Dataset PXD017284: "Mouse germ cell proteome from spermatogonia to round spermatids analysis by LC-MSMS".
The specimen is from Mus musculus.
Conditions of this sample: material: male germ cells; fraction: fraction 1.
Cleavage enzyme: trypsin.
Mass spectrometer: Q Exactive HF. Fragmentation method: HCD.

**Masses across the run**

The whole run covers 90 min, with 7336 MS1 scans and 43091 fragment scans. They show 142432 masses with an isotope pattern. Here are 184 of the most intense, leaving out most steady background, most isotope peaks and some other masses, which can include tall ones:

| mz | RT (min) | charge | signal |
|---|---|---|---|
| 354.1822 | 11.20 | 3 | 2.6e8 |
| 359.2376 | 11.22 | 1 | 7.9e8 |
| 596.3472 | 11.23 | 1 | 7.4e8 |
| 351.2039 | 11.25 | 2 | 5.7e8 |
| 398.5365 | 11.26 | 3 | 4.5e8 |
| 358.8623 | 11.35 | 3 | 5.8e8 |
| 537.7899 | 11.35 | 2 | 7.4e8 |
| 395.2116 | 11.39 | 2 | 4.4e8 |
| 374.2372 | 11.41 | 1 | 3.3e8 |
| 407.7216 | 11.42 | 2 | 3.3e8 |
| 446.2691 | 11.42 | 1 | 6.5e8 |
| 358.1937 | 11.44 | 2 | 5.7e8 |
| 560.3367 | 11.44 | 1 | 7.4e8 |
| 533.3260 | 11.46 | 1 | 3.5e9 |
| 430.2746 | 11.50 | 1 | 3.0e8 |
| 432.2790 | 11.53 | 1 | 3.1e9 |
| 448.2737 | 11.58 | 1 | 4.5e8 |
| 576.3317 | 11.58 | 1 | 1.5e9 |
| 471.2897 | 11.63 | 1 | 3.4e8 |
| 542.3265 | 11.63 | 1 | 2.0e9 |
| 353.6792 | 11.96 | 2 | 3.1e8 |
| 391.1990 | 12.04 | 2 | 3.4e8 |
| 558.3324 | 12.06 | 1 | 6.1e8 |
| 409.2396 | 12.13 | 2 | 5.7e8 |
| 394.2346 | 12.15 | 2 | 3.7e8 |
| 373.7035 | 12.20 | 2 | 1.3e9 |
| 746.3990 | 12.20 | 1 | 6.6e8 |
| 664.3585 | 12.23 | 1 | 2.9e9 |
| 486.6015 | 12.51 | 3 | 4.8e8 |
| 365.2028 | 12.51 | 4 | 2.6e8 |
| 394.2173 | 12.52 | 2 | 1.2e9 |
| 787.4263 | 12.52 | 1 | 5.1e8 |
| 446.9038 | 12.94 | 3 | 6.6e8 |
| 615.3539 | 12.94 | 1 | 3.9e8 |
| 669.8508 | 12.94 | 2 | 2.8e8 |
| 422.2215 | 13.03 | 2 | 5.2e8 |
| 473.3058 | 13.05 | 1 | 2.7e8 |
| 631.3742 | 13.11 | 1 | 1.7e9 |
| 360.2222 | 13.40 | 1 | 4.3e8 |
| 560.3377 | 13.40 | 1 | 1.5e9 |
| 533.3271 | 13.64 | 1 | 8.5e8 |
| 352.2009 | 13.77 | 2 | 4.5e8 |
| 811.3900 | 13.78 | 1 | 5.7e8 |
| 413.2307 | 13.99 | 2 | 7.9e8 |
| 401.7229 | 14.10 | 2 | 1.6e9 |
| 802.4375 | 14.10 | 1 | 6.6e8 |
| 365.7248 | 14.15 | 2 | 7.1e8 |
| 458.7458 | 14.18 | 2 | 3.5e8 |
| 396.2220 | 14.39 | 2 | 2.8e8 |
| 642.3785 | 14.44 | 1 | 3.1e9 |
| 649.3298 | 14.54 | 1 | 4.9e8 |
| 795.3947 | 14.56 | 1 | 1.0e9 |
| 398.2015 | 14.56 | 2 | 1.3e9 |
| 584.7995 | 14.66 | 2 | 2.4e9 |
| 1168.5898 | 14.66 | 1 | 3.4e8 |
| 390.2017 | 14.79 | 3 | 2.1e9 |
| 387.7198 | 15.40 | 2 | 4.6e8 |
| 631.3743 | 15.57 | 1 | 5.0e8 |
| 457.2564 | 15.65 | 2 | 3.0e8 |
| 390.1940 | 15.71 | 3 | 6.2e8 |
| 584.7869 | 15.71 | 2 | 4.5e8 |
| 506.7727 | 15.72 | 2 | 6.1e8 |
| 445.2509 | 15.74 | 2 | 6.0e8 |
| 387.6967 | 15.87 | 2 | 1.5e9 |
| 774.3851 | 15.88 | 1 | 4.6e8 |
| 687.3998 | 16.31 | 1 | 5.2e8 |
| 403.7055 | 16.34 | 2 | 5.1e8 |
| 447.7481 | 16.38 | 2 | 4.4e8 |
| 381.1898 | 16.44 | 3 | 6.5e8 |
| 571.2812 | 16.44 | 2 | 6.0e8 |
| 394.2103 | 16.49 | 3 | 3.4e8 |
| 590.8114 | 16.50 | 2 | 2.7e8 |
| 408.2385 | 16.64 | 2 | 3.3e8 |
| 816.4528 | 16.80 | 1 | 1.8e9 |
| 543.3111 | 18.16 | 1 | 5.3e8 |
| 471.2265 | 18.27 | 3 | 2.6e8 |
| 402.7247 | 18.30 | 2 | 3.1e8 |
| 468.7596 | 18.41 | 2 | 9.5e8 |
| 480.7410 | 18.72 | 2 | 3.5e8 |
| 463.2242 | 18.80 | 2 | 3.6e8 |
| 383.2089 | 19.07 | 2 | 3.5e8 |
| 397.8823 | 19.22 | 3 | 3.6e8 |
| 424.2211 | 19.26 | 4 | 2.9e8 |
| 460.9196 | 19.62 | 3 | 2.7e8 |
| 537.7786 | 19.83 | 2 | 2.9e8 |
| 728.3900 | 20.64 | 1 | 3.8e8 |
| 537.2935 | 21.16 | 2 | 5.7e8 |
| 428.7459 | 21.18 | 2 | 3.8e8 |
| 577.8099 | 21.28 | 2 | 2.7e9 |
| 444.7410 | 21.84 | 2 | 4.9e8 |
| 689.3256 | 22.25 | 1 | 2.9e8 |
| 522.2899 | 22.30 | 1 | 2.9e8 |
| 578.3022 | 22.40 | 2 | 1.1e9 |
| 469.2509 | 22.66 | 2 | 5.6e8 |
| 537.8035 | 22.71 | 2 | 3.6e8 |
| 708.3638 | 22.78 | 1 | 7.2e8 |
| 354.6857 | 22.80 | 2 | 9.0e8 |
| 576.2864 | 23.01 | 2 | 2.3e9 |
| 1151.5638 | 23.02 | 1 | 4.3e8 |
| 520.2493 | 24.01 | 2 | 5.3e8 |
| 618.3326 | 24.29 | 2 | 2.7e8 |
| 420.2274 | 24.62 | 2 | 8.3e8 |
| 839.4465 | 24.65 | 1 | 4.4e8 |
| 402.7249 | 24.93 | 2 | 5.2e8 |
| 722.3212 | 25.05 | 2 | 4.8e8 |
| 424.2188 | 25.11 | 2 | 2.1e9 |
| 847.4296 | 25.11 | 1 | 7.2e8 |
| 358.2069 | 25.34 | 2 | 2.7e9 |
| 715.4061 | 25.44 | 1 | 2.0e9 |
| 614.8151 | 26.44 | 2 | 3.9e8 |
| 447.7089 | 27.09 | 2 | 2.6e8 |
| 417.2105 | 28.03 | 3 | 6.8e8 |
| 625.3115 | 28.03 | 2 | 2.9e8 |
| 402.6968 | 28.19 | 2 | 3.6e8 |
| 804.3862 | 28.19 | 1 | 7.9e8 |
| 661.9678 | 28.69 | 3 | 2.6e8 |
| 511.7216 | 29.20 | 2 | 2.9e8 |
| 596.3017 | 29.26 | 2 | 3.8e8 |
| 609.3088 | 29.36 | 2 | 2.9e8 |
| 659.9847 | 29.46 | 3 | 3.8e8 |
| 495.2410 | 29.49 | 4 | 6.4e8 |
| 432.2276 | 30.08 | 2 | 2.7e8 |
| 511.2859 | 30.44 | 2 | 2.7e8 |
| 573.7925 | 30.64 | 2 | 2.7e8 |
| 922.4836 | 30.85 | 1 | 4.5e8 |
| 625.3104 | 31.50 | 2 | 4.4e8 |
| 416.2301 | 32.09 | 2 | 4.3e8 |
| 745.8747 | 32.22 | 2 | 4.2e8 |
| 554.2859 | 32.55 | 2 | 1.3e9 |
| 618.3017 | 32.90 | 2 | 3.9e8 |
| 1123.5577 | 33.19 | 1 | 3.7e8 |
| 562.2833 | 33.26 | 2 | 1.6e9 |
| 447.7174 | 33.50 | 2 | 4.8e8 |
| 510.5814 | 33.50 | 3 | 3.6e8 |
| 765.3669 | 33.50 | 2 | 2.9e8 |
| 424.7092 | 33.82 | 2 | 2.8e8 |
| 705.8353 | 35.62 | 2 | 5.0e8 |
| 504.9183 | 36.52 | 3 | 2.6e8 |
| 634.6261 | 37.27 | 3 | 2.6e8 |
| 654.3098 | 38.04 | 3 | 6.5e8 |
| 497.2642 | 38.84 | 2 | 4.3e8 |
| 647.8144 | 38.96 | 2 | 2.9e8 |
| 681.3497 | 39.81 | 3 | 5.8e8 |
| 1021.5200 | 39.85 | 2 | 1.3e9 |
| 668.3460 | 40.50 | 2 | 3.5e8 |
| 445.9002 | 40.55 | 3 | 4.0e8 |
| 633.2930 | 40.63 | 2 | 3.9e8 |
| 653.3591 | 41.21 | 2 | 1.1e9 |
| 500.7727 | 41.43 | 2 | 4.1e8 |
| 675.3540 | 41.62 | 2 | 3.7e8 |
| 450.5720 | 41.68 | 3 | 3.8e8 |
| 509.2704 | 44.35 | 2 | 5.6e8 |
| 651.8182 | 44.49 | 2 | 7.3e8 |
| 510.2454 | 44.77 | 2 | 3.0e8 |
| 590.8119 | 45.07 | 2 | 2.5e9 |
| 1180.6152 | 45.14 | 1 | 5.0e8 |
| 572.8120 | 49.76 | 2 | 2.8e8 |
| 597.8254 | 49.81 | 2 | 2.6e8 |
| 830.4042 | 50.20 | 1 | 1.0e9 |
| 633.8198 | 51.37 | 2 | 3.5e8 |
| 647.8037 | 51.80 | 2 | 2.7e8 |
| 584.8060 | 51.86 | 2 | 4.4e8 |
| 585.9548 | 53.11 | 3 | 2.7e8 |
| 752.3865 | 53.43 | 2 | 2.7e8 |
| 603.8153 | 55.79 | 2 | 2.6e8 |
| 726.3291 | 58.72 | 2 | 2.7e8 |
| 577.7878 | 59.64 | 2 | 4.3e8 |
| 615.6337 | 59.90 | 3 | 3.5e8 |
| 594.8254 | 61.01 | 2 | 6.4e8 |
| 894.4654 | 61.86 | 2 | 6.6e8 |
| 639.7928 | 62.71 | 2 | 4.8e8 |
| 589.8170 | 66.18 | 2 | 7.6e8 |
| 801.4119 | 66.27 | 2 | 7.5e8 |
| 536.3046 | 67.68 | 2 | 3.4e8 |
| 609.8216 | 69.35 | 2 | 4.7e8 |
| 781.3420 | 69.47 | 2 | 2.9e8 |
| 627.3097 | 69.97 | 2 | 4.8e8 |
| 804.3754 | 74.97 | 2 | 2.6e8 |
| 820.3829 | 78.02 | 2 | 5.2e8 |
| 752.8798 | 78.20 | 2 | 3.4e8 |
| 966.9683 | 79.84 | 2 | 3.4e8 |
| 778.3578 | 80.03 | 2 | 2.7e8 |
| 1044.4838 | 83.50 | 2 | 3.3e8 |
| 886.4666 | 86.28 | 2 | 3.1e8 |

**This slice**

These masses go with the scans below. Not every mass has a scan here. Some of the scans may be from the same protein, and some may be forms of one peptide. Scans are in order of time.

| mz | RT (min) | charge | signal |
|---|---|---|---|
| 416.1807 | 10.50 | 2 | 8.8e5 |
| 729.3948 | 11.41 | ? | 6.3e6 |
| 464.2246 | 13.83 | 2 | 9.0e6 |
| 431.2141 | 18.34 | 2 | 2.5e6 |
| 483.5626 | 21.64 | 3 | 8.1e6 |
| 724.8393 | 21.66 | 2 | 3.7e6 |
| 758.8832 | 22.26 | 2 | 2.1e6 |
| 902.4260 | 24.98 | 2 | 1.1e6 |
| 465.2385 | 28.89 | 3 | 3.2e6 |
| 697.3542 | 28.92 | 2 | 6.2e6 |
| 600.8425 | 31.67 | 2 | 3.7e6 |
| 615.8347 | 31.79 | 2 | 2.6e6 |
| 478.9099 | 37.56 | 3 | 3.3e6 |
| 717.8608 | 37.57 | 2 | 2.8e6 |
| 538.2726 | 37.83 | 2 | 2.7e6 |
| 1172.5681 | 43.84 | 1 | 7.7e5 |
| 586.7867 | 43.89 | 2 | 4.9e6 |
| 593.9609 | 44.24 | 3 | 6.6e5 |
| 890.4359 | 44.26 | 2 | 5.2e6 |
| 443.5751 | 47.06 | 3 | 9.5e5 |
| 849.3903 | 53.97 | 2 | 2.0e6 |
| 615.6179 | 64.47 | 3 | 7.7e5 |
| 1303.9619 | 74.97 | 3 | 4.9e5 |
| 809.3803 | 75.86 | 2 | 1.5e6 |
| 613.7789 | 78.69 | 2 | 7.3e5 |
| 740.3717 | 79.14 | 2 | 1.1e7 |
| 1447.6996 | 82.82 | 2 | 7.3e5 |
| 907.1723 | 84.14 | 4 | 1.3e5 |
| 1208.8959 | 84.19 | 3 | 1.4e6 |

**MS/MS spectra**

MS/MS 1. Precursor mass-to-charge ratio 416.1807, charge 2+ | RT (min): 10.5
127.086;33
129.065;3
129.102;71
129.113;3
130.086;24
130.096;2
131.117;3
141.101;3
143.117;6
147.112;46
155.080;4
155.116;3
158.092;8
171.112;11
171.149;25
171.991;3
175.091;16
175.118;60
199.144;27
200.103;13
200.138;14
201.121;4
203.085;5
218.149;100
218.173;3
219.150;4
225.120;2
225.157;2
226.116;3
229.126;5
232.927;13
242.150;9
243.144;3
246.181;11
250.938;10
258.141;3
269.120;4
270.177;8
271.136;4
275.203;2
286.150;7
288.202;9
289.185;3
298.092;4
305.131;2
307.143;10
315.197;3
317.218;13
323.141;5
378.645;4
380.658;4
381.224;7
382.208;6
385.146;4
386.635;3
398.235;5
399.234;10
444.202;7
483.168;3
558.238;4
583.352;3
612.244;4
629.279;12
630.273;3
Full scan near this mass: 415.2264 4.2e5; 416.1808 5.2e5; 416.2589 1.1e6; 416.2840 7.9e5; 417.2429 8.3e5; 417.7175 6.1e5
Peak assignments:
| m/z | ion |
|---|---|
| 129.102 | y_1-H2O |
| 130.086 | y_1-NH3 |
| 147.112 | y_1 |
| 175.091 | a_2 |
| 203.085 | b_2 |
| 307.143 | y_2 |
| 380.658 | y_6 2+ |
| 444.202 | y_3 |
| 558.238 | y_4 |
| 629.279 | y_5 |
Sequence: AMANHC(cam)K
Confidence: very high, 99%
Protein: Zinc finger protein 638 (Znf638, Q61464)

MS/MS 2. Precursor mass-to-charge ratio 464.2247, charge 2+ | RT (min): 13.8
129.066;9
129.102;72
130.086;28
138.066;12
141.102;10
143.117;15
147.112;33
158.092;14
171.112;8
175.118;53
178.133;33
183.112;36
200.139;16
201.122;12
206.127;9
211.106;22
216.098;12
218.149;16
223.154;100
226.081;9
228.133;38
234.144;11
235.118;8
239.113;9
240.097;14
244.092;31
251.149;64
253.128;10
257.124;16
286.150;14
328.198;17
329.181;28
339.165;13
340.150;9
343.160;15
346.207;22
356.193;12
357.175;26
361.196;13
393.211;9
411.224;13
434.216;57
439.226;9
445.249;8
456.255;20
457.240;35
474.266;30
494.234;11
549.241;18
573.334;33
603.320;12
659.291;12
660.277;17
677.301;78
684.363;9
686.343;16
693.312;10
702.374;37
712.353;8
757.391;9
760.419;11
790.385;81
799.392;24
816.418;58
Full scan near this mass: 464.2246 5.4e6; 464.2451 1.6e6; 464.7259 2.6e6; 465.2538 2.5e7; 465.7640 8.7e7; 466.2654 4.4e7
Peak assignments:
| m/z | ion |
|---|---|
| 158.092 | y_1-NH3 |
| 175.118 | y_1 |
| 223.154 | a_2 |
| 251.149 | b_2 |
| 286.150 | y_2-NH3 |
| 357.175 | internal LQD |
| 361.196 | b_3-H2O |
| 434.216 | y_3 |
| 494.234 | b_4 |
| 549.241 | y_4 |
| 659.291 | y_5-H2O |
| 660.277 | y_5-NH3 |
| 677.301 | y_5 |
| 790.385 | y_6 |
Sequence: HLQDMQR
Confidence: very high, 99%
Protein: HAUS augmin-like complex subunit 5 (Haus5, Q9D786)

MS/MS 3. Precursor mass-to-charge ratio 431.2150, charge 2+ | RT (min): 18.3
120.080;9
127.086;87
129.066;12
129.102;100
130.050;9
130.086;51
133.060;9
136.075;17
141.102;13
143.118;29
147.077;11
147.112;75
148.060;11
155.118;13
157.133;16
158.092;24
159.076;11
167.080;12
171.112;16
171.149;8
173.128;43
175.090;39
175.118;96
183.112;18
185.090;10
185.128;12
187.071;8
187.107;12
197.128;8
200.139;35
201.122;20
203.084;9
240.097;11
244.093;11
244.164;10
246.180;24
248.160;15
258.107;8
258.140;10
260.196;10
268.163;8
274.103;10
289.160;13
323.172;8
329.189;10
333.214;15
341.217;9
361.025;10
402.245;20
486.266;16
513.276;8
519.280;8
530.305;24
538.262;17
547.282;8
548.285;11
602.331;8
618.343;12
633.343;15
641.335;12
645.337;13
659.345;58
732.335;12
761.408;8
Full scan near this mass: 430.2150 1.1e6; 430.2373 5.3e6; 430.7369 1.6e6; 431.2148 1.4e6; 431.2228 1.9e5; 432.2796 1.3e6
Peak assignments:
| m/z | ion |
|---|---|
| 158.092 | y_1-NH3 |
| 175.090 | a_2 |
| 175.118 | y_1 |
| 203.084 | b_2 |
| 289.160 | y_2 |
| 402.245 | y_3 |
| 513.276 | y_4-NH3 |
| 530.305 | y_4 |
| 641.335 | y_5-H2O |
| 659.345 | y_5 |
Sequence: AMEQLNR
Confidence: very high, 99%
Protein: E3 ubiquitin-protein ligase HACE1 (Hace1, Q3U0D9)

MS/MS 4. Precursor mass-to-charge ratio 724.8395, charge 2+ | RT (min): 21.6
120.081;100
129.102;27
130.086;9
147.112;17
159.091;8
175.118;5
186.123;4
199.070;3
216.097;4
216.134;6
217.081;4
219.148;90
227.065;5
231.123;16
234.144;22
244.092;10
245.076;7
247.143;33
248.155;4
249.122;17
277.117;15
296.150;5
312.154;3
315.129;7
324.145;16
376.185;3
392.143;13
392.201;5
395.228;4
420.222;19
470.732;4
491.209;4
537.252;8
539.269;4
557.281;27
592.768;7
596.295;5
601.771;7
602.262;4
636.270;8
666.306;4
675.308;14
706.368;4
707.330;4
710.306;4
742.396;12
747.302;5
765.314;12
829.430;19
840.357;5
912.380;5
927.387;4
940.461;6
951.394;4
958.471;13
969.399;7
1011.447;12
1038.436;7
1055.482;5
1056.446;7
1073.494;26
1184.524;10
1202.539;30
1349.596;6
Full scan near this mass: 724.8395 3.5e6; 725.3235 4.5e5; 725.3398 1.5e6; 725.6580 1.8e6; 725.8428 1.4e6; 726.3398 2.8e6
Peak assignments:
| m/z | ion |
|---|---|
| 120.081 | imm F |
| 129.102 | y_1-H2O |
| 130.086 | y_1-NH3 |
| 147.112 | y_1 |
| 159.091 | imm W |
| 186.123 | internal GK |
| 199.070 | internal ES-H2O |
| 216.134 | y_2-H2O |
| 217.081 | internal ES |
| 219.148 | a_2 |
| 227.065 | internal ED-H2O |
| 234.144 | y_2 |
| 245.076 | internal ED |
| 247.143 | b_2 |
| 249.122 | internal FE-CO |
| 277.117 | internal FE |
| 296.150 | internal HW-CO |
| 324.145 | internal HW |
| 376.185 | b_3 |
| 392.143 | internal FED |
| 420.222 | y_3 |
| 470.732 | y_8-H2O 2+ |
| 491.209 | b_4 |
| 537.252 | y_9 2+ |
| 539.269 | y_4-H2O |
| 557.281 | y_4 |
| 592.768 | y_10-H2O 2+ |
| 601.771 | y_10 2+ |
| 666.306 | y_11-H2O 2+ |
| 675.308 | y_11 2+ |
| 742.396 | y_6 |
| 829.430 | y_7 |
| 940.461 | y_8-H2O |
| 958.471 | y_8 |
| 1011.447 | b_9-H2O |
| 1055.482 | y_9-H2O |
| 1073.494 | y_9 |
| 1184.524 | y_10-H2O |
| 1202.539 | y_10 |
| 1349.596 | y_11 |
Sequence: VFEDESGKHWSK
Confidence: very high, 99%
Protein: D-aminoacyl-tRNA deacylase 1 (Dtd1, Q9DD18)

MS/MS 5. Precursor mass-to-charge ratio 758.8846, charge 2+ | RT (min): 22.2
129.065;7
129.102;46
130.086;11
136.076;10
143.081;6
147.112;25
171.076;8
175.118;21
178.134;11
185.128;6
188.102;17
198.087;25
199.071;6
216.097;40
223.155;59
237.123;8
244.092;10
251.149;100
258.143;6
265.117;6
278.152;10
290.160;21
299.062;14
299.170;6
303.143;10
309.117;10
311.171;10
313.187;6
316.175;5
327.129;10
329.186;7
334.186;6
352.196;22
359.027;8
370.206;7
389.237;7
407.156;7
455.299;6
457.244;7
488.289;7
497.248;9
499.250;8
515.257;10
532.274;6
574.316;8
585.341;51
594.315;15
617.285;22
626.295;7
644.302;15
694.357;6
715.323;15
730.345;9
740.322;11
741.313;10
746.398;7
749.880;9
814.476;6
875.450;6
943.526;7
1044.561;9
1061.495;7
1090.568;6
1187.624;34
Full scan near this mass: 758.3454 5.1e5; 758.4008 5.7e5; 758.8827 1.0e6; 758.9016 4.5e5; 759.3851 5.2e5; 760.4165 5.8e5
Peak assignments:
| m/z | ion |
|---|---|
| 129.102 | y_1-H2O |
| 130.086 | y_1-NH3 |
| 147.112 | y_1 |
| 188.102 | a_2 |
| 198.087 | b_2-H2O |
| 199.071 | b_2-NH3 |
| 216.097 | b_2 |
| 278.152 | y_2 |
| 327.129 | b_3-NH3 |
| 488.289 | y_4 |
| 585.341 | y_5 |
| 749.880 | precursor-H2O 2+ |
| 814.476 | y_7 |
| 943.526 | y_8 |
Sequence: QSQETETKPPIMK
Confidence: very high, 99%
Protein: Zinc finger protein 638 (Znf638, Q61464)
Probable second peptide in the scan: NTLPSKETIQQEK [z=2] - y_4 532.274, y_6 746.398, y_7 875.450, y_9 1090.568, y_10 1187.624

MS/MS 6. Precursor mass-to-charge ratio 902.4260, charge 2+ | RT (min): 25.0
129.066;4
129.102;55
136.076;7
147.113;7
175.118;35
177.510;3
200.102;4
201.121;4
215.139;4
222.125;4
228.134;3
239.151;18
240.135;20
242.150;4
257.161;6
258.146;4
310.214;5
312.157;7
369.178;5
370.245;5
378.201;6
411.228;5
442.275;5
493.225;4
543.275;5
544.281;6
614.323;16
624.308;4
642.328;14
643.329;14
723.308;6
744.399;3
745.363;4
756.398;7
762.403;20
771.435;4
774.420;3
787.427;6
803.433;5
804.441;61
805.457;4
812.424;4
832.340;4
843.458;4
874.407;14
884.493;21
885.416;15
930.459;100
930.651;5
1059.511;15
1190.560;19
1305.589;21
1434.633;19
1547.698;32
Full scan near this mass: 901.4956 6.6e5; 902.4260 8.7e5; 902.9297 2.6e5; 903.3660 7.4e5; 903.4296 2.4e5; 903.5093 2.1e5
Peak assignments:
| m/z | ion |
|---|---|
| 175.118 | y_1 |
| 239.151 | b_2-H2O |
| 240.135 | b_2-NH3 |
| 242.150 | internal QI |
| 257.161 | b_2 |
| 370.245 | b_3 |
| 614.323 | b_5 |
| 745.363 | b_6 |
| 874.407 | b_7 |
| 930.459 | y_10 |
| 1059.511 | y_11 |
| 1190.560 | y_12 |
| 1305.589 | y_13 |
| 1434.633 | y_14 |
| 1547.698 | y_15 |
Sequence: KQIEDMEPAPSSSSAAR
Confidence: high, 90%
Protein: WD repeat-containing protein 70 (Wdr70, Q3TWF6)

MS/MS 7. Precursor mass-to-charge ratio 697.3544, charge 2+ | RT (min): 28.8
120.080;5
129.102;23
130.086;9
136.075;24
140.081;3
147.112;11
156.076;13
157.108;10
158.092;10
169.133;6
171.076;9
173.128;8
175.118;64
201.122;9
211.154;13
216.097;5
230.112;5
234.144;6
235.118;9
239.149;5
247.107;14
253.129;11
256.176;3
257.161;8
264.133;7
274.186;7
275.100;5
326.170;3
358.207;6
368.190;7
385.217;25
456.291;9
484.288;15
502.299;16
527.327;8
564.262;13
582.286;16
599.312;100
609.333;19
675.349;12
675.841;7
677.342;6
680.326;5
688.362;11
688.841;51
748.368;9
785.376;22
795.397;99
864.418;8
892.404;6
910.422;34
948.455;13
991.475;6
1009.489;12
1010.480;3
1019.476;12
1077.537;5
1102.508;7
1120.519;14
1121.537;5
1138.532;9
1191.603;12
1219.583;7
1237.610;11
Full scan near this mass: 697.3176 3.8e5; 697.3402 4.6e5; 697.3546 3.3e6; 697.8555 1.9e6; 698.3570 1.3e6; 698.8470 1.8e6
Peak assignments:
| m/z | ion |
|---|---|
| 136.075 | imm Y |
| 157.108 | y_1-H2O |
| 158.092 | y_1-NH3 |
| 173.128 | internal TV-CO |
| 175.118 | y_1 |
| 201.122 | internal TV |
| 239.149 | b_2-NH3 |
| 256.176 | b_2 |
| 257.161 | y_2-NH3 |
| 274.186 | y_2 |
| 358.207 | y_3-NH3 |
| 368.190 | b_3-NH3 |
| 385.217 | b_3 |
| 456.291 | a_4 |
| 484.288 | b_4 |
| 582.286 | b_5-NH3 |
| 599.312 | b_5 |
| 609.333 | y_5 |
| 688.841 | precursor-NH3 2+ |
| 785.376 | b_7 |
| 795.397 | y_7 |
| 910.422 | y_8 |
| 991.475 | y_9-H2O |
| 1009.489 | y_9 |
| 1019.476 | b_9 |
| 1102.508 | b_10-H2O |
| 1120.519 | b_10 |
| 1138.532 | y_10 |
| 1191.603 | a_11 |
| 1219.583 | b_11 |
| 1237.610 | y_11 |
Sequence: RVEVN(deam)GEYATVR
Confidence: very high, 99%
Protein: Tubulin-specific chaperone E (Tbce, Q8CIV8)

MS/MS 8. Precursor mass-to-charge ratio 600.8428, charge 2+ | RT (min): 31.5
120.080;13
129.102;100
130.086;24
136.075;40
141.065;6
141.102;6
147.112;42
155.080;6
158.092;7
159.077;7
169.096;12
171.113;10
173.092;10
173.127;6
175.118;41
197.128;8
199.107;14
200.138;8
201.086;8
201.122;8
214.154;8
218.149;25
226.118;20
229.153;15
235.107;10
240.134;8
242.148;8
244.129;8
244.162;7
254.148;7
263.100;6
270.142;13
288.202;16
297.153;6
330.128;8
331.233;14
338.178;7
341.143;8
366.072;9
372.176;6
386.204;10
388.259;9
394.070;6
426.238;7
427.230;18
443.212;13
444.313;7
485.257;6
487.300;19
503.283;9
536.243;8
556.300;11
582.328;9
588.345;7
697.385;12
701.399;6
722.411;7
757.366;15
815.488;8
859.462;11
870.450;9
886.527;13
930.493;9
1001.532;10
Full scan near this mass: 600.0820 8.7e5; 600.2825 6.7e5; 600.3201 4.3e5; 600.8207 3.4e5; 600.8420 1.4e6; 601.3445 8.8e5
Peak assignments:
| m/z | ion |
|---|---|
| 129.102 | y_1-H2O |
| 130.086 | y_1-NH3 |
| 147.112 | y_1 |
| 159.077 | a_2 |
| 200.138 | y_2-H2O |
| 201.122 | y_2-NH3 |
| 218.149 | y_2 |
| 297.153 | b_3-H2O |
| 330.128 | internal AEE |
| 331.233 | y_3 |
| 372.176 | internal EEI |
| 386.204 | b_4 |
| 443.212 | internal AEEI |
| 444.313 | y_4 |
| 485.257 | internal EEII |
| 757.366 | b_7 |
| 815.488 | y_7 |
| 870.450 | b_8 |
| 886.527 | y_8 |
Sequence: ADKAEEIIIAK
Confidence: very high, 99%
Protein: Tubulin-specific chaperone E (Tbce, Q8CIV8)

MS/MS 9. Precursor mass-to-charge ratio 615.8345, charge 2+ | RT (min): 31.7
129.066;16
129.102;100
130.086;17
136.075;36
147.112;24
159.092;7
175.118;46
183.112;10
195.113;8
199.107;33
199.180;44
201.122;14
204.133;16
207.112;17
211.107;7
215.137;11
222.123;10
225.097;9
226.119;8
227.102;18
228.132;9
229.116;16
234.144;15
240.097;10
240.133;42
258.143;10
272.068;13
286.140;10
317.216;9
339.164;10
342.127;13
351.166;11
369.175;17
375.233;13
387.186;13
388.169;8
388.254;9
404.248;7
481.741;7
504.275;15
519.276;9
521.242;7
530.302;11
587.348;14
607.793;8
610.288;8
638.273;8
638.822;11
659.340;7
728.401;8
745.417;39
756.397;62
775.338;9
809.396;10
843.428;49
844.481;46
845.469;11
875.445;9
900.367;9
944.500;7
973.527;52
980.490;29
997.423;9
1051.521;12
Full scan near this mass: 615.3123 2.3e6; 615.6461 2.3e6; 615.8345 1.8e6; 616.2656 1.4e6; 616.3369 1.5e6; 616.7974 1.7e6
Peak assignments:
| m/z | ion |
|---|---|
| 175.118 | y_1 |
| 240.133 | b_2-H2O |
| 258.143 | b_2 |
| 369.175 | b_3-H2O |
| 375.233 | y_3 |
| 387.186 | b_3 |
| 504.275 | y_4 |
| 745.417 | y_6 |
| 844.481 | y_7 |
| 973.527 | y_8 |
Sequence: EKEVQLESLR
Confidence: very high, 99%
Protein: Centrosomal protein of 85 kDa (Cep85, Q8BMK0)
Probable second peptide in the scan: QC(cam)EEVAQALGK [z=2] - y_1 147.112, y_2 204.133, y_3 317.216, y_4 388.254, y_6 587.348, y_9 944.500

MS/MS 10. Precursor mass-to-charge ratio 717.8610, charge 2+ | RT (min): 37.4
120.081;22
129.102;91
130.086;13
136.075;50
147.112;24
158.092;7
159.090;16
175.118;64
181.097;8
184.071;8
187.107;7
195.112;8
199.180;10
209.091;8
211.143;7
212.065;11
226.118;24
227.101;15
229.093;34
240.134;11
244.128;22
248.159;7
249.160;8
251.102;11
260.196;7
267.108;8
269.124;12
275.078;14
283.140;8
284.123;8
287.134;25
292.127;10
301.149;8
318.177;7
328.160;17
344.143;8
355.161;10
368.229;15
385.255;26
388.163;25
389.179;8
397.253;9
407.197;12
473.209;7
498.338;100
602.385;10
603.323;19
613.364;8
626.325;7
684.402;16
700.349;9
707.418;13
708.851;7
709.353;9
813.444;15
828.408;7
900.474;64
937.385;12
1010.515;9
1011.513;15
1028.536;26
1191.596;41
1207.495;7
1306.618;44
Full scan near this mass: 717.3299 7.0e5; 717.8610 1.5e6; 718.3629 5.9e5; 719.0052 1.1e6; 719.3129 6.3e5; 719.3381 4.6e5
Peak assignments:
| m/z | ion |
|---|---|
| 136.075 | imm Y |
| 158.092 | y_1-NH3 |
| 175.118 | y_1 |
| 211.143 | internal LP |
| 226.118 | b_2-H2O |
| 227.101 | b_2-NH3 |
| 244.128 | b_2 |
| 292.127 | internal YQ |
| 368.229 | y_3-NH3 |
| 385.255 | y_3 |
| 389.179 | b_3-H2O |
| 498.338 | y_4 |
| 613.364 | y_5 |
| 684.402 | y_6 |
| 708.851 | precursor-H2O 2+ |
| 709.353 | precursor-NH3 2+ |
| 813.444 | y_7 |
| 900.474 | y_8 |
| 937.385 | b_8 |
| 1010.515 | y_9-H2O |
| 1011.513 | y_9-NH3 |
| 1028.536 | y_9 |
| 1191.596 | y_10 |
| 1306.618 | y_11 |
Sequence: KDYQSEADLPIR
Confidence: very high, 99%
Protein: Zinc finger protein 638 (Znf638, Q61464)

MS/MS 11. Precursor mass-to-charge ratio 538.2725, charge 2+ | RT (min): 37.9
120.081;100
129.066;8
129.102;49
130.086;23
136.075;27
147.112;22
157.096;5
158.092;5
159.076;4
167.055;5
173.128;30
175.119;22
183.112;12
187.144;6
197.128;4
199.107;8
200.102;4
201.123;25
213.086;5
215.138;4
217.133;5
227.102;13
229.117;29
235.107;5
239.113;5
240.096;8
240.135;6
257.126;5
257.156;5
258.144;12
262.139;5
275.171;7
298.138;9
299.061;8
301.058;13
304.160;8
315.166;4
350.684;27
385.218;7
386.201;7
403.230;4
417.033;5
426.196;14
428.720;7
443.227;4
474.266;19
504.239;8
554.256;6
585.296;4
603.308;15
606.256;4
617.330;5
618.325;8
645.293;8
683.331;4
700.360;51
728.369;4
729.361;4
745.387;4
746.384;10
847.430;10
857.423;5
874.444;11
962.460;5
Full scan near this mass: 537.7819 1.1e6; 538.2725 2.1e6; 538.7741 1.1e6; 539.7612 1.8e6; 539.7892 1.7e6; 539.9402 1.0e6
Peak assignments:
| m/z | ion |
|---|---|
| 120.081 | imm F |
| 129.102 | y_1-H2O |
| 130.086 | y_1-NH3 |
| 147.112 | y_1 |
| 199.107 | internal PE-CO |
| 200.102 | internal AQ |
| 201.123 | a_2 |
| 227.102 | internal PE |
| 229.117 | b_2 |
| 258.144 | y_2-NH3 |
| 275.171 | y_2 |
| 298.138 | internal PEA |
| 350.684 | y_6 2+ |
| 385.218 | y_3-H2O |
| 386.201 | y_3-NH3 |
| 403.230 | y_3 |
| 426.196 | internal PEAQ |
| 474.266 | y_4 |
| 554.256 | internal PEAQQ |
| 585.296 | y_5-H2O |
| 603.308 | y_5 |
| 683.331 | y_6-NH3 |
| 700.360 | y_6 |
| 847.430 | y_7 |
| 962.460 | y_8 |
Sequence: LDFPEAQQK
Confidence: very high, 99%
Protein: Zinc finger protein 638 (Znf638, Q61464)

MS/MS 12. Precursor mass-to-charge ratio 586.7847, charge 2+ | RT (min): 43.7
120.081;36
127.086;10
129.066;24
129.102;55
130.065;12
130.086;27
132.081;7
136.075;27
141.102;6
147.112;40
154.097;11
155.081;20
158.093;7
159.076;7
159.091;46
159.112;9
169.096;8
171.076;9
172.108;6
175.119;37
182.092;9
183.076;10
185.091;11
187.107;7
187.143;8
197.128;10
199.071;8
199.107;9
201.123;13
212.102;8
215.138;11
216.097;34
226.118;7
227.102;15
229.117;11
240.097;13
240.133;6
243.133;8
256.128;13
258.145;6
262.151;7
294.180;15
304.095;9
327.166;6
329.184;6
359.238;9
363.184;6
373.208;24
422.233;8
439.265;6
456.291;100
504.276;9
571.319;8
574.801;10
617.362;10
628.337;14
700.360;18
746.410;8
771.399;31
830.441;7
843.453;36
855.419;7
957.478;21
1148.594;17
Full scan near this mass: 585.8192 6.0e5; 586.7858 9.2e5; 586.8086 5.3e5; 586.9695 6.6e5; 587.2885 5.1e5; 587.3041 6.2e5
Peak assignments:
| m/z | ion |
|---|---|
| 158.093 | y_1-NH3 |
| 159.091 | imm W |
| 175.119 | y_1 |
| 199.071 | b_2-NH3 |
| 216.097 | b_2 |
| 359.238 | y_3 |
| 439.265 | y_4-NH3 |
| 456.291 | y_4 |
| 571.319 | y_5 |
| 700.360 | y_6 |
| 771.399 | y_7 |
| 957.478 | y_8 |
Sequence: TNWAEDPALR
Confidence: very high, 99%
Protein: Centromere protein H (Cenph, Q9QYM8)

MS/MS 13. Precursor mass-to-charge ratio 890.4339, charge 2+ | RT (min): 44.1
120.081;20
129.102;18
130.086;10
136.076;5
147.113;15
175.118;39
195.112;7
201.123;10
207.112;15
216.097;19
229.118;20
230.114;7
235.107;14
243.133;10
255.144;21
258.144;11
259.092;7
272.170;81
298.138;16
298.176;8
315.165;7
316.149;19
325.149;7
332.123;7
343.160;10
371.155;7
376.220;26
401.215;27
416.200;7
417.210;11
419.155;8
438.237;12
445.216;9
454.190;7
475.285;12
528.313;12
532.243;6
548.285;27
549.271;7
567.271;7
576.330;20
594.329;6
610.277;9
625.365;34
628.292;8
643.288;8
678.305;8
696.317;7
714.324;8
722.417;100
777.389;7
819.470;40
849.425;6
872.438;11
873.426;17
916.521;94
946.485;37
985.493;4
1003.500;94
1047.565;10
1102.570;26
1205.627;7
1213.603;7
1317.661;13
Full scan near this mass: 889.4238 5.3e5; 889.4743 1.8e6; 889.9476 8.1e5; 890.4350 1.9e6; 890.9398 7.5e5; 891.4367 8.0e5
Peak assignments:
| m/z | ion |
|---|---|
| 120.081 | imm F |
| 129.102 | y_1-H2O |
| 130.086 | y_1-NH3 |
| 147.113 | y_1 |
| 201.123 | a_2 |
| 229.118 | b_2 |
| 258.144 | y_2-NH3 |
| 298.138 | b_3-H2O |
| 315.165 | internal SQV |
| 316.149 | b_3 |
| 371.155 | internal PGSE |
| 376.220 | y_3 |
| 475.285 | y_4 |
| 532.243 | b_5-H2O |
| 576.330 | y_5 |
| 678.305 | b_6 |
| 849.425 | y_8 |
| 946.485 | y_9 |
| 985.493 | y_10-H2O |
| 1003.500 | y_10 |
| 1102.570 | y_11 |
| 1213.603 | y_12-NH3 |
| 1317.661 | y_13 |
Sequence: LDSFSQVGPGSETVTQK
Confidence: very high, 99%
Protein: Zinc finger protein 638 (Znf638, Q61464)

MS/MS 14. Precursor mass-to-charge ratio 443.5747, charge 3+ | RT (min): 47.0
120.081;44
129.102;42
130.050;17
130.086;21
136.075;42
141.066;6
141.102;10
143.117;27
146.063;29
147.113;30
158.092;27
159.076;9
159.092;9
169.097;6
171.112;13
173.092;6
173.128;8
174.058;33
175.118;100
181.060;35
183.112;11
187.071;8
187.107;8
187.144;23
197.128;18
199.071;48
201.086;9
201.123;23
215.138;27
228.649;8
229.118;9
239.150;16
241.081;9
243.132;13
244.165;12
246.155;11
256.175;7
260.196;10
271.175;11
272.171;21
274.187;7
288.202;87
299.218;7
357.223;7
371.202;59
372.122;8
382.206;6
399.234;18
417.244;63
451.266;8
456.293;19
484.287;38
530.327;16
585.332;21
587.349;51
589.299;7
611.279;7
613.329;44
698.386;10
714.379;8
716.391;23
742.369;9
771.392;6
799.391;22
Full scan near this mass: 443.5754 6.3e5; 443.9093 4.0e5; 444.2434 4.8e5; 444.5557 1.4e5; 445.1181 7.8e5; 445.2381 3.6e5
Peak assignments:
| m/z | ion |
|---|---|
| 120.081 | b_2-NH3 2+ |
| 143.117 | internal GL-CO |
| 158.092 | y_1-NH3 |
| 159.076 | internal EG-CO |
| 171.112 | internal GL |
| 175.118 | y_1 |
| 187.071 | internal EG |
| 201.123 | internal DL-CO |
| 215.138 | internal LE-CO |
| 229.118 | internal DL |
| 239.150 | b_2-NH3 |
| 243.132 | internal LE |
| 256.175 | b_2 |
| 271.175 | y_2-NH3 |
| 288.202 | y_2 |
| 371.202 | b_3 |
| 399.234 | y_3-H2O |
| 417.244 | y_3 |
| 456.293 | a_4 |
| 484.287 | b_4 |
| 530.327 | y_4 |
| 585.332 | a_5 |
| 587.349 | y_5 |
| 613.329 | b_5 |
| 698.386 | y_6-H2O |
| 714.379 | a_6 |
| 716.391 | y_6 |
| 742.369 | b_6 |
| 771.392 | a_7 |
| 799.391 | b_7 |
Sequence: VRDLEEGLELR
Confidence: very high, 99%
Protein: Peroxisomal ATPase PEX6 (Pex6, Q99LC9)

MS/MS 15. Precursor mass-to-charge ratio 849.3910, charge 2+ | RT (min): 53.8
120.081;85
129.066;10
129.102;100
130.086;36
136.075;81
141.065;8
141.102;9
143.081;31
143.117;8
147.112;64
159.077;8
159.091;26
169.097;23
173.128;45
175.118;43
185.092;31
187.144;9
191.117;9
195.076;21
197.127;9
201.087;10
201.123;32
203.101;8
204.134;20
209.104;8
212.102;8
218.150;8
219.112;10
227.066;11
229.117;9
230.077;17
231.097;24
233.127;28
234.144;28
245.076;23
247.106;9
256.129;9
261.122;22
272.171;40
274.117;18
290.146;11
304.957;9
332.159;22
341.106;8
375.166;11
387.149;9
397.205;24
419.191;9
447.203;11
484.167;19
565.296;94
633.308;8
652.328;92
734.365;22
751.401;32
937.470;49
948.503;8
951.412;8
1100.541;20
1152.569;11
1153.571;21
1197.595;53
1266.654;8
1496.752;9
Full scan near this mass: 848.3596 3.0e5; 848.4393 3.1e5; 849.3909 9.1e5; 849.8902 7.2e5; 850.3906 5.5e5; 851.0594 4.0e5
Peak assignments:
| m/z | ion |
|---|---|
| 129.102 | y_1-H2O |
| 130.086 | y_1-NH3 |
| 136.075 | imm Y |
| 141.102 | internal PA-CO |
| 143.081 | b_2 |
| 147.112 | y_1 |
| 159.091 | imm W |
| 169.097 | internal PA |
| 185.092 | internal SP |
| 201.087 | internal AE |
| 212.102 | internal NP |
| 227.066 | internal ED-H2O |
| 230.077 | internal DN |
| 233.127 | internal PY-CO |
| 234.144 | y_2 |
| 245.076 | internal ED |
| 256.129 | internal SPA |
| 261.122 | internal PY |
| 332.159 | internal PAY |
| 375.166 | internal NPY |
| 387.149 | b_4 |
| 397.205 | y_3 |
| 419.191 | internal SPAY |
| 447.203 | internal PYW |
| 484.167 | b_5-NH3 |
| 565.296 | y_5 |
| 652.328 | y_6 |
| 734.365 | y_7-NH3 |
| 751.401 | y_7 |
| 937.470 | y_8 |
| 1100.541 | y_9 |
| 1197.595 | y_10 |
Sequence: AAEDNPYWVSPAYSK
Confidence: very high, 99%
Protein: WD repeat-containing protein 70 (Wdr70, Q3TWF6)

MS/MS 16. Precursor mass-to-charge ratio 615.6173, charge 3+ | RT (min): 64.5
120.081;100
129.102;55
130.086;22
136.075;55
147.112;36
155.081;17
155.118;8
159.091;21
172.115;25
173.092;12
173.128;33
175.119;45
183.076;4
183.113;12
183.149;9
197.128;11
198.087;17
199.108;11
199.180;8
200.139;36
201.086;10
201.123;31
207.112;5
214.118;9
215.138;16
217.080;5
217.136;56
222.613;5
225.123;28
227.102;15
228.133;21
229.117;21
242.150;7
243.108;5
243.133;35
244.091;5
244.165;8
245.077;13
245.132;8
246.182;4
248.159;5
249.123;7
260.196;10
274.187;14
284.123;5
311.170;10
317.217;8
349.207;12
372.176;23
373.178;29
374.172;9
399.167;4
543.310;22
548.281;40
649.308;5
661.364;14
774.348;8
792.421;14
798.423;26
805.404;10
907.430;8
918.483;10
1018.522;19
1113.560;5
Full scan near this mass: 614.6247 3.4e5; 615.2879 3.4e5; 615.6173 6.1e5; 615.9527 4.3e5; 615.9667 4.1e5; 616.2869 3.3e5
Peak assignments:
| m/z | ion |
|---|---|
| 120.081 | imm F |
| 175.119 | y_1 |
| 217.136 | a_2 |
| 245.132 | b_2 |
| 374.172 | internal PFE |
| 548.281 | y_4 |
| 661.364 | y_5 |
| 798.423 | y_6 |
| 1113.560 | y_9 |
Sequence: MLQDDEDTVHLPFER
Confidence: high, 90%
Protein: Sodium bicarbonate cotransporter 3 (Slc4a7, Q8BTY2)

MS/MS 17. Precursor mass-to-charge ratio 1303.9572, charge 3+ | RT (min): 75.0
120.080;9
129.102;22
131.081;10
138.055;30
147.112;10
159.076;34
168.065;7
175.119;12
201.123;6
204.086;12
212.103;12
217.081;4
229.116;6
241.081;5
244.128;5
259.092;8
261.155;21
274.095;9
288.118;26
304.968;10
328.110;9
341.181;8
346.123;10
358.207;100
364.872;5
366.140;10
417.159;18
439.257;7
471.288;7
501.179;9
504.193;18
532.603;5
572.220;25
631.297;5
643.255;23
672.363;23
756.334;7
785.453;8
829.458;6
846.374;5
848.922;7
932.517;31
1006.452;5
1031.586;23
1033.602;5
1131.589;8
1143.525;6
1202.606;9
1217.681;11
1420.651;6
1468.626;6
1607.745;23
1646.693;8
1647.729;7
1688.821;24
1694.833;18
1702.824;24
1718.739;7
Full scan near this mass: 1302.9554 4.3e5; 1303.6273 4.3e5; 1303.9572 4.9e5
Peak assignments:
| m/z | ion |
|---|---|
| 120.080 | imm F |
| 129.102 | y_1-H2O |
| 131.081 | y_2 2+ |
| 147.112 | y_1 |
| 159.076 | b_2 |
| 201.123 | internal IS |
| 212.103 | internal PN |
| 217.081 | internal ES |
| 241.081 | internal EE-H2O |
| 244.128 | y_2-NH3 |
| 259.092 | internal EE |
| 261.155 | y_2 |
| 288.118 | b_3 |
| 341.181 | y_3-NH3 |
| 346.123 | internal EES |
| 358.207 | y_3 |
| 417.159 | b_4 |
| 471.288 | y_4 |
| 504.193 | b_5 |
| 672.363 | y_6 |
| 785.453 | y_7 |
| 932.517 | y_8 |
| 1031.586 | y_9 |
| 1217.681 | y_11 |
| 1702.824 | y_31 2+ |
Sequence: SAEESPSGTLEATEKEPVN(deam)KESEEMSVVFISNLPNK selected as M+2
Confidence: high, 85%
Next best: SAEESPSGTLEATEKEPVNKESEEMSVVFISNLPNK selected as M+3 - very low, 5%
Protein: Zinc finger protein 638 (Znf638, Q61464)

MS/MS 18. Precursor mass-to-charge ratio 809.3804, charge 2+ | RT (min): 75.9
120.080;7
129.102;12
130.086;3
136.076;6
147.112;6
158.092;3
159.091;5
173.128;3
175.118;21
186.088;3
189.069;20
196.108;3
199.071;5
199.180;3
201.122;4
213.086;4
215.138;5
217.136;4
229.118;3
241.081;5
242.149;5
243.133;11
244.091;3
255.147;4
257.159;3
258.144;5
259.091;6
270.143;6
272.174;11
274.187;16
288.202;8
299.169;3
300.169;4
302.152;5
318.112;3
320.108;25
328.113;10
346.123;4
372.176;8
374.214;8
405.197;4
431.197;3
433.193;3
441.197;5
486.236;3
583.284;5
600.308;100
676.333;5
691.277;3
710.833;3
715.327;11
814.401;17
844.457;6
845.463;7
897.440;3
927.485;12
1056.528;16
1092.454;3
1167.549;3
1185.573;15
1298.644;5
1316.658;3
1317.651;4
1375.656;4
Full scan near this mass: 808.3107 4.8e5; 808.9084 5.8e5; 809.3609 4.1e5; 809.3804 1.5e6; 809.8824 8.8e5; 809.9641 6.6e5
Peak assignments:
| m/z | ion |
|---|---|
| 158.092 | y_1-NH3 |
| 175.118 | y_1 |
| 189.069 | b_2 |
| 213.086 | internal DP |
| 215.138 | internal LE-CO |
| 241.081 | internal EE-H2O |
| 243.133 | internal LE |
| 259.091 | internal EE |
| 302.152 | internal GML |
| 320.108 | b_3 |
| 372.176 | internal LEE |
| 374.214 | y_3 |
| 405.197 | a_4 |
| 431.197 | internal GMLE |
| 433.193 | b_4 |
| 441.197 | internal VDPE |
| 583.284 | y_5-NH3 |
| 600.308 | y_5 |
| 691.277 | b_6 |
| 814.401 | y_7 |
| 927.485 | y_8 |
| 1056.528 | y_9 |
| 1185.573 | y_10 |
| 1298.644 | y_11 |
Sequence: MGMLEEIVDPEAQR
Confidence: very high, 99%
Protein: Cholesterol side-chain cleavage enzyme, mitochondrial (Cyp11a1, Q9QZ82)

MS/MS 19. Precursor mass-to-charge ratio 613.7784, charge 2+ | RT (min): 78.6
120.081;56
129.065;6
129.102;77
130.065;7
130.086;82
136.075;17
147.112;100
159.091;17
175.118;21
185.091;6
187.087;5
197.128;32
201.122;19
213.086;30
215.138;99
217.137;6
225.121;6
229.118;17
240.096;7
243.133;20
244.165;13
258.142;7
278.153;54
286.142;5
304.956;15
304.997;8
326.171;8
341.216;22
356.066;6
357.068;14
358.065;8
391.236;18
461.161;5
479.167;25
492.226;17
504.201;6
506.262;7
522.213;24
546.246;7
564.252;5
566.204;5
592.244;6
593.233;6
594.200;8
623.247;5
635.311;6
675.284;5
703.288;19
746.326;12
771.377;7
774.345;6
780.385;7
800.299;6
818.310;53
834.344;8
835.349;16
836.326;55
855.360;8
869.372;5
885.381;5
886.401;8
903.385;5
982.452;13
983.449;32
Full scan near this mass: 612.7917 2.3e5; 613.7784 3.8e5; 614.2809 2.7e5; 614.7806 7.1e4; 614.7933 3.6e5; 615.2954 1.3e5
Peak assignments:
| m/z | ion |
|---|---|
| 129.102 | y_1-H2O |
| 130.086 | y_1-NH3 |
| 147.112 | y_1 |
| 201.122 | internal DL-CO |
| 215.138 | a_2 |
| 225.121 | b_2-H2O |
| 229.118 | internal DL |
| 243.133 | b_2 |
| 278.153 | y_2 |
| 391.236 | y_3 |
| 461.161 | b_4-H2O |
| 479.167 | b_4 |
| 506.262 | y_4 |
| 594.200 | internal PD(al)LED |
| 635.311 | y_5 |
| 703.288 | b_6-H2O |
| 818.310 | b_7-H2O |
| 836.326 | b_7 |
Sequence: ELPDLEDLMK with an aluminium ion in place of three protons (+23.958 Da); the site is not settled
Confidence: high, 90%
Protein: Glyoxalase domain-containing protein 4 (Glod4, Q9CPV4)

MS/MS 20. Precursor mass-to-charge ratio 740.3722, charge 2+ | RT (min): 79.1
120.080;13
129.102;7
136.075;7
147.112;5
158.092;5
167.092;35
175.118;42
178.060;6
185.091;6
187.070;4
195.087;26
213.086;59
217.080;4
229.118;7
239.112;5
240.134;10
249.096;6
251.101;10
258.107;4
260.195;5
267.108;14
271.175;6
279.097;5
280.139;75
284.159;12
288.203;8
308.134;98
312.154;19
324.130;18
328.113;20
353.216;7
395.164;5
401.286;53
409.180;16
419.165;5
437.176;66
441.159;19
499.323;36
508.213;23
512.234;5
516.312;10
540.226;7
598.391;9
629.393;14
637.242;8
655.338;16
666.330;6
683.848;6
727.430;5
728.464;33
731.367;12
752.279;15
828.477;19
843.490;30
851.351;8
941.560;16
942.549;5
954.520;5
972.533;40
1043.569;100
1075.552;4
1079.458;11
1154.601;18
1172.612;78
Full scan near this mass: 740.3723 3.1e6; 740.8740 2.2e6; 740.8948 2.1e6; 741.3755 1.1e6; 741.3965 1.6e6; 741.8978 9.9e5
Peak assignments:
| m/z | ion |
|---|---|
| 158.092 | y_1-NH3 |
| 167.092 | internal GH-CO |
| 175.118 | y_1 |
| 195.087 | internal GH |
| 229.118 | internal LD |
| 239.112 | internal HE-CO |
| 249.096 | internal HE-H2O |
| 267.108 | internal HE |
| 271.175 | y_2-NH3 |
| 280.139 | a_3 |
| 288.203 | y_2 |
| 308.134 | b_3 |
| 324.130 | internal GHE |
| 395.164 | internal GHEA |
| 401.286 | y_3 |
| 409.180 | a_4 |
| 419.165 | b_4-H2O |
| 437.176 | b_4 |
| 508.213 | b_5 |
| 516.312 | y_4 |
| 629.393 | y_5 |
| 655.338 | y_11 2+ |
| 683.848 | y_12 2+ |
| 728.464 | y_6 |
| 731.367 | precursor-H2O 2+ |
| 752.279 | b_7 |
| 843.490 | y_7 |
| 851.351 | b_8 |
| 954.520 | y_8-H2O |
| 972.533 | y_8 |
| 1043.569 | y_9 |
| 1079.458 | b_10 |
| 1154.601 | y_10-H2O |
| 1172.612 | y_10 |
Sequence: (ac)-AGHEAEDVLDILR
Confidence: very high, 99%
Protein: Potassium channel tetramerisation domain containing 18 (Kctd18, E0CZ26)

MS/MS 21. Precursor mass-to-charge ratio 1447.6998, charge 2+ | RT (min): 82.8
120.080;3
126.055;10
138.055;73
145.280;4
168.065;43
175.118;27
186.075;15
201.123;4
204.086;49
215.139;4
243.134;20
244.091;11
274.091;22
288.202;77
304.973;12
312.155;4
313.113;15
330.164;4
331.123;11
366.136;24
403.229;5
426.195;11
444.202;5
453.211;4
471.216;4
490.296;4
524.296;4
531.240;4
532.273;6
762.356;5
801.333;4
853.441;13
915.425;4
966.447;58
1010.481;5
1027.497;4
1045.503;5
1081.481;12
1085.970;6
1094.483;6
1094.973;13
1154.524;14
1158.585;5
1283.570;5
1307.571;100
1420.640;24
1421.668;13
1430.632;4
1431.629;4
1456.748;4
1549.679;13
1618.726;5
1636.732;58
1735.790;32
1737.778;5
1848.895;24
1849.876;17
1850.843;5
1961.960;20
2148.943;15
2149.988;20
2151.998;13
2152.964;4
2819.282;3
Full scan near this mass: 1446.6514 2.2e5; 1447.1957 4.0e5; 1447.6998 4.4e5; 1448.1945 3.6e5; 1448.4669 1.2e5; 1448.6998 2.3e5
Peak assignments:
| m/z | ion |
|---|---|
| 120.080 | imm F |
| 175.118 | y_1 |
| 201.123 | internal SL |
| 215.139 | internal EL-CO |
| 243.134 | internal EL |
| 244.091 | b_2 |
| 288.202 | y_2 |
| 312.155 | internal SEL-H2O |
| 313.113 | b_3-H2O |
| 330.164 | internal SEL |
| 331.123 | b_3 |
| 403.229 | y_3 |
| 426.195 | b_4-H2O |
| 444.202 | b_4 |
| 531.240 | b_5 |
| 532.273 | y_4 |
| 762.356 | y_6 |
| 801.333 | b_8-H2O |
| 966.447 | y_8 |
| 1027.497 | b_10-H2O |
| 1045.503 | b_10 |
| 1081.481 | y_9 |
| 1158.585 | b_11 |
| 1307.571 | y_11 |
| 1420.640 | y_12 |
| 1549.679 | y_13 |
| 1618.726 | y_14-H2O |
| 1636.732 | y_14 |
| 1735.790 | y_15 |
| 1848.895 | y_16 |
| 1961.960 | y_17 |
Sequence: DQSLSSNSILLVSELPEDGFTEEDIR selected as M+1
Confidence: very high, 99%
Protein: Zinc finger protein 638 (Znf638, Q61464)

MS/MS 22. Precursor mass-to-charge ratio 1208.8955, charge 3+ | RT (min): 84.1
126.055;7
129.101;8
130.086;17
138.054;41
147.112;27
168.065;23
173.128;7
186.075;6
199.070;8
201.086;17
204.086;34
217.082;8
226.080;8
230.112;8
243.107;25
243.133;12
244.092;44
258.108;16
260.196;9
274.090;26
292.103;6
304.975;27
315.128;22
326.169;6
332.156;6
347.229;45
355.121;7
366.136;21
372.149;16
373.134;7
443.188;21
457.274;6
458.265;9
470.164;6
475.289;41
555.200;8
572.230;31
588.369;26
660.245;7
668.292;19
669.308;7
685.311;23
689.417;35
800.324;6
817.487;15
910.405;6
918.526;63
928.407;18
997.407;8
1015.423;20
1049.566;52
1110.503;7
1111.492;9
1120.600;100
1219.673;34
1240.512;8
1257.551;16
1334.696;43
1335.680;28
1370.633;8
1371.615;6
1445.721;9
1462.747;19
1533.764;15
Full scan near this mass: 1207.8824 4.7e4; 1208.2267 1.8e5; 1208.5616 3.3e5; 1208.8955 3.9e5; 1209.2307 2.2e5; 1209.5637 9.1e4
Peak assignments:
| m/z | ion |
|---|---|
| 129.101 | y_1-H2O |
| 130.086 | y_1-NH3 |
| 147.112 | y_1 |
| 199.070 | internal ES-H2O |
| 201.086 | b_2 |
| 217.082 | internal ES |
| 226.080 | internal EN-H2O |
| 230.112 | internal TQ |
| 243.107 | internal NQ |
| 243.133 | internal EL |
| 244.092 | internal EN |
| 258.108 | internal QE |
| 260.196 | y_2 |
| 315.128 | b_3 |
| 347.229 | y_3 |
| 355.121 | internal DQE-H2O |
| 372.149 | internal ENQ |
| 373.134 | internal DQE |
| 443.188 | b_4 |
| 457.274 | y_4-H2O |
| 458.265 | y_4-NH3 |
| 475.289 | y_4 |
| 555.200 | b_5-NH3 |
| 572.230 | b_5 |
| 588.369 | y_5 |
| 668.292 | b_6-NH3 |
| 685.311 | b_6 |
| 689.417 | y_6 |
| 817.487 | y_7 |
| 910.405 | b_8-H2O |
| 918.526 | y_8 |
| 928.407 | b_8 |
| 997.407 | b_9-H2O |
| 1015.423 | b_9 |
| 1049.566 | y_9 |
| 1110.503 | b_10-H2O |
| 1111.492 | b_10-NH3 |
| 1120.600 | y_10 |
| 1219.673 | y_11 |
| 1240.512 | b_11-NH3 |
| 1257.551 | b_11 |
| 1334.696 | y_12 |
| 1370.633 | b_12 |
| 1445.721 | y_13-NH3 |
| 1462.747 | y_13 |
| 1533.764 | y_14 |
Sequence: AENQELDQSLELMDQESEAQDVAMTQTLQSLK selected as M+2
Confidence: very high, 98%
Protein: HAUS augmin-like complex subunit 5 (Haus5, Q9D786)

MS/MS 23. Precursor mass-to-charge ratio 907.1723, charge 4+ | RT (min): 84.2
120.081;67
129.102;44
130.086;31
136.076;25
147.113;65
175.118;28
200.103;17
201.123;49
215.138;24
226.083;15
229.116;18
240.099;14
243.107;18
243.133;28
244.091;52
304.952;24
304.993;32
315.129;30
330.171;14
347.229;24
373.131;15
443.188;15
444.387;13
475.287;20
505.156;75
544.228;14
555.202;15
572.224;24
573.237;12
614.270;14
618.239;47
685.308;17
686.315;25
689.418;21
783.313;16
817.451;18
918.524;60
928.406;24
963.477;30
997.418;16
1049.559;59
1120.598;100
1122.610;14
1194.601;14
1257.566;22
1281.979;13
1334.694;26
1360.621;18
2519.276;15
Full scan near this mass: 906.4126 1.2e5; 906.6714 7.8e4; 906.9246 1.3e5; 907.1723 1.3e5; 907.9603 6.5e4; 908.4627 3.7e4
Peak assignments:
| m/z | ion |
|---|---|
| 129.102 | y_1-H2O |
| 130.086 | y_1-NH3 |
| 147.113 | y_1 |
| 200.103 | internal AQ |
| 201.123 | internal SL |
| 215.138 | internal TL |
| 226.083 | internal EN-H2O |
| 229.116 | internal LD |
| 243.107 | internal NQ |
| 243.133 | internal EL |
| 244.091 | internal EN |
| 315.129 | b_3 |
| 347.229 | y_3 |
| 443.188 | b_4 |
| 475.287 | y_4 |
| 555.202 | b_5-NH3 |
| 572.224 | b_5 |
| 685.308 | b_6 |
| 686.315 | b_6 M+1 |
| 689.418 | y_6 |
| 783.313 | b_7-NH3 |
| 918.524 | y_8 |
| 928.406 | b_8 |
| 997.418 | b_9-H2O |
| 1049.559 | y_9 |
| 1120.598 | y_10 |
| 1257.566 | b_11 |
| 1334.694 | y_12 |
Sequence: AENQELDQSLELMDQESEAQDVAMTQTLQSLK selected as M+3
Confidence: high, 90%
Protein: HAUS augmin-like complex subunit 5 (Haus5, Q9D786)

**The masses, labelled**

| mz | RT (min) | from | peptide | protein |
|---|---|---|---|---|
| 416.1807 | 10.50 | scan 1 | AMANHC(cam)K | Znf638 |
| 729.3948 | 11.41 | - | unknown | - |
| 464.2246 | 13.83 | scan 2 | HLQDMQR | Haus5 |
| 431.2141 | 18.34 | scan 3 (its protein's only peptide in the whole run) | AMEQLNR | Hace1 (rests on one peptide) |
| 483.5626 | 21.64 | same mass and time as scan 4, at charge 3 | VFEDESGKHWSK | Dtd1 |
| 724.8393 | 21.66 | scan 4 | VFEDESGKHWSK | Dtd1 |
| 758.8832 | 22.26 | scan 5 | QSQETETKPPIMK | Znf638 |
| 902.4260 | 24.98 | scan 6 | KQIEDMEPAPSSSSAAR | Wdr70 |
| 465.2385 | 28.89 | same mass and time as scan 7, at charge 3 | RVEVN(deam)GEYATVR | Tbce |
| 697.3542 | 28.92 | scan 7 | RVEVN(deam)GEYATVR | Tbce |
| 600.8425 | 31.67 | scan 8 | ADKAEEIIIAK | Tbce |
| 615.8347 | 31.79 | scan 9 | EKEVQLESLR | Cep85 |
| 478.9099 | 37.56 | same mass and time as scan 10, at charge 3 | KDYQSEADLPIR | Znf638 |
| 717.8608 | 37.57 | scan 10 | KDYQSEADLPIR | Znf638 |
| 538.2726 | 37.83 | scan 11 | LDFPEAQQK | Znf638 |
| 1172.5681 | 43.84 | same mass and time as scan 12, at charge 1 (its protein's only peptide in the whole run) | TNWAEDPALR | Cenph (rests on one peptide) |
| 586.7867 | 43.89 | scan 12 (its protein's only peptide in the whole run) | TNWAEDPALR | Cenph (rests on one peptide) |
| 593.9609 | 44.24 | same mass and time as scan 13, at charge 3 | LDSFSQVGPGSETVTQK | Znf638 |
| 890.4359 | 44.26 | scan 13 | LDSFSQVGPGSETVTQK | Znf638 |
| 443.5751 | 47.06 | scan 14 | VRDLEEGLELR | Pex6 |
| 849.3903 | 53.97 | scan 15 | AAEDNPYWVSPAYSK | Wdr70 |
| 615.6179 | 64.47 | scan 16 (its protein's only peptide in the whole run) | MLQDDEDTVHLPFER | Slc4a7 (rests on one peptide) |
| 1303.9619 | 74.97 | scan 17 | SAEESPSGTLEATEKEPVN(deam)KESEEMSVVFISNLPNK selected as M+2 | Znf638 |
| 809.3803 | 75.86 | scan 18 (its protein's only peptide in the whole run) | MGMLEEIVDPEAQR | Cyp11a1 (rests on one peptide) |
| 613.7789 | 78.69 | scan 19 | ELPDLEDLMK + an aluminium ion in place of three protons (+23.958 Da) (site open) | Glod4 |
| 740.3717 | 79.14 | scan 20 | (ac)-AGHEAEDVLDILR | Kctd18 |
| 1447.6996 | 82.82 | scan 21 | DQSLSSNSILLVSELPEDGFTEEDIR selected as M+1 | Znf638 |
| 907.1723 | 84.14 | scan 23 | AENQELDQSLELMDQESEAQDVAMTQTLQSLK selected as M+3 | Haus5 |
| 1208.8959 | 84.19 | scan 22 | AENQELDQSLELMDQESEAQDVAMTQTLQSLK selected as M+2 | Haus5 |

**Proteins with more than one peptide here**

- Scans 1, 5, 10, 11, 13, 17 and 21: 7 peptides of Zinc finger protein 638 (Znf638, Q61464). These scans cover residues 87-95, 369-380, 669-694, 877-912, 1486-1498, 1805-1821 and 1924-1930 of its 1960 residues.
- Scans 2, 22 and 23: 2 peptides of HAUS augmin-like complex subunit 5 (Haus5, Q9D786). These scans cover residues 89-120 and 156-162 of its 619 residues.
- Scans 6 and 15: 2 peptides of WD repeat-containing protein 70 (Wdr70, Q3TWF6). These scans cover residues 75-91 and 615-629 of its 657 residues.
- Scans 7 and 8: 2 peptides of Tubulin-specific chaperone E (Tbce, Q8CIV8). These scans cover residues 13-24 and 348-358 of its 524 residues.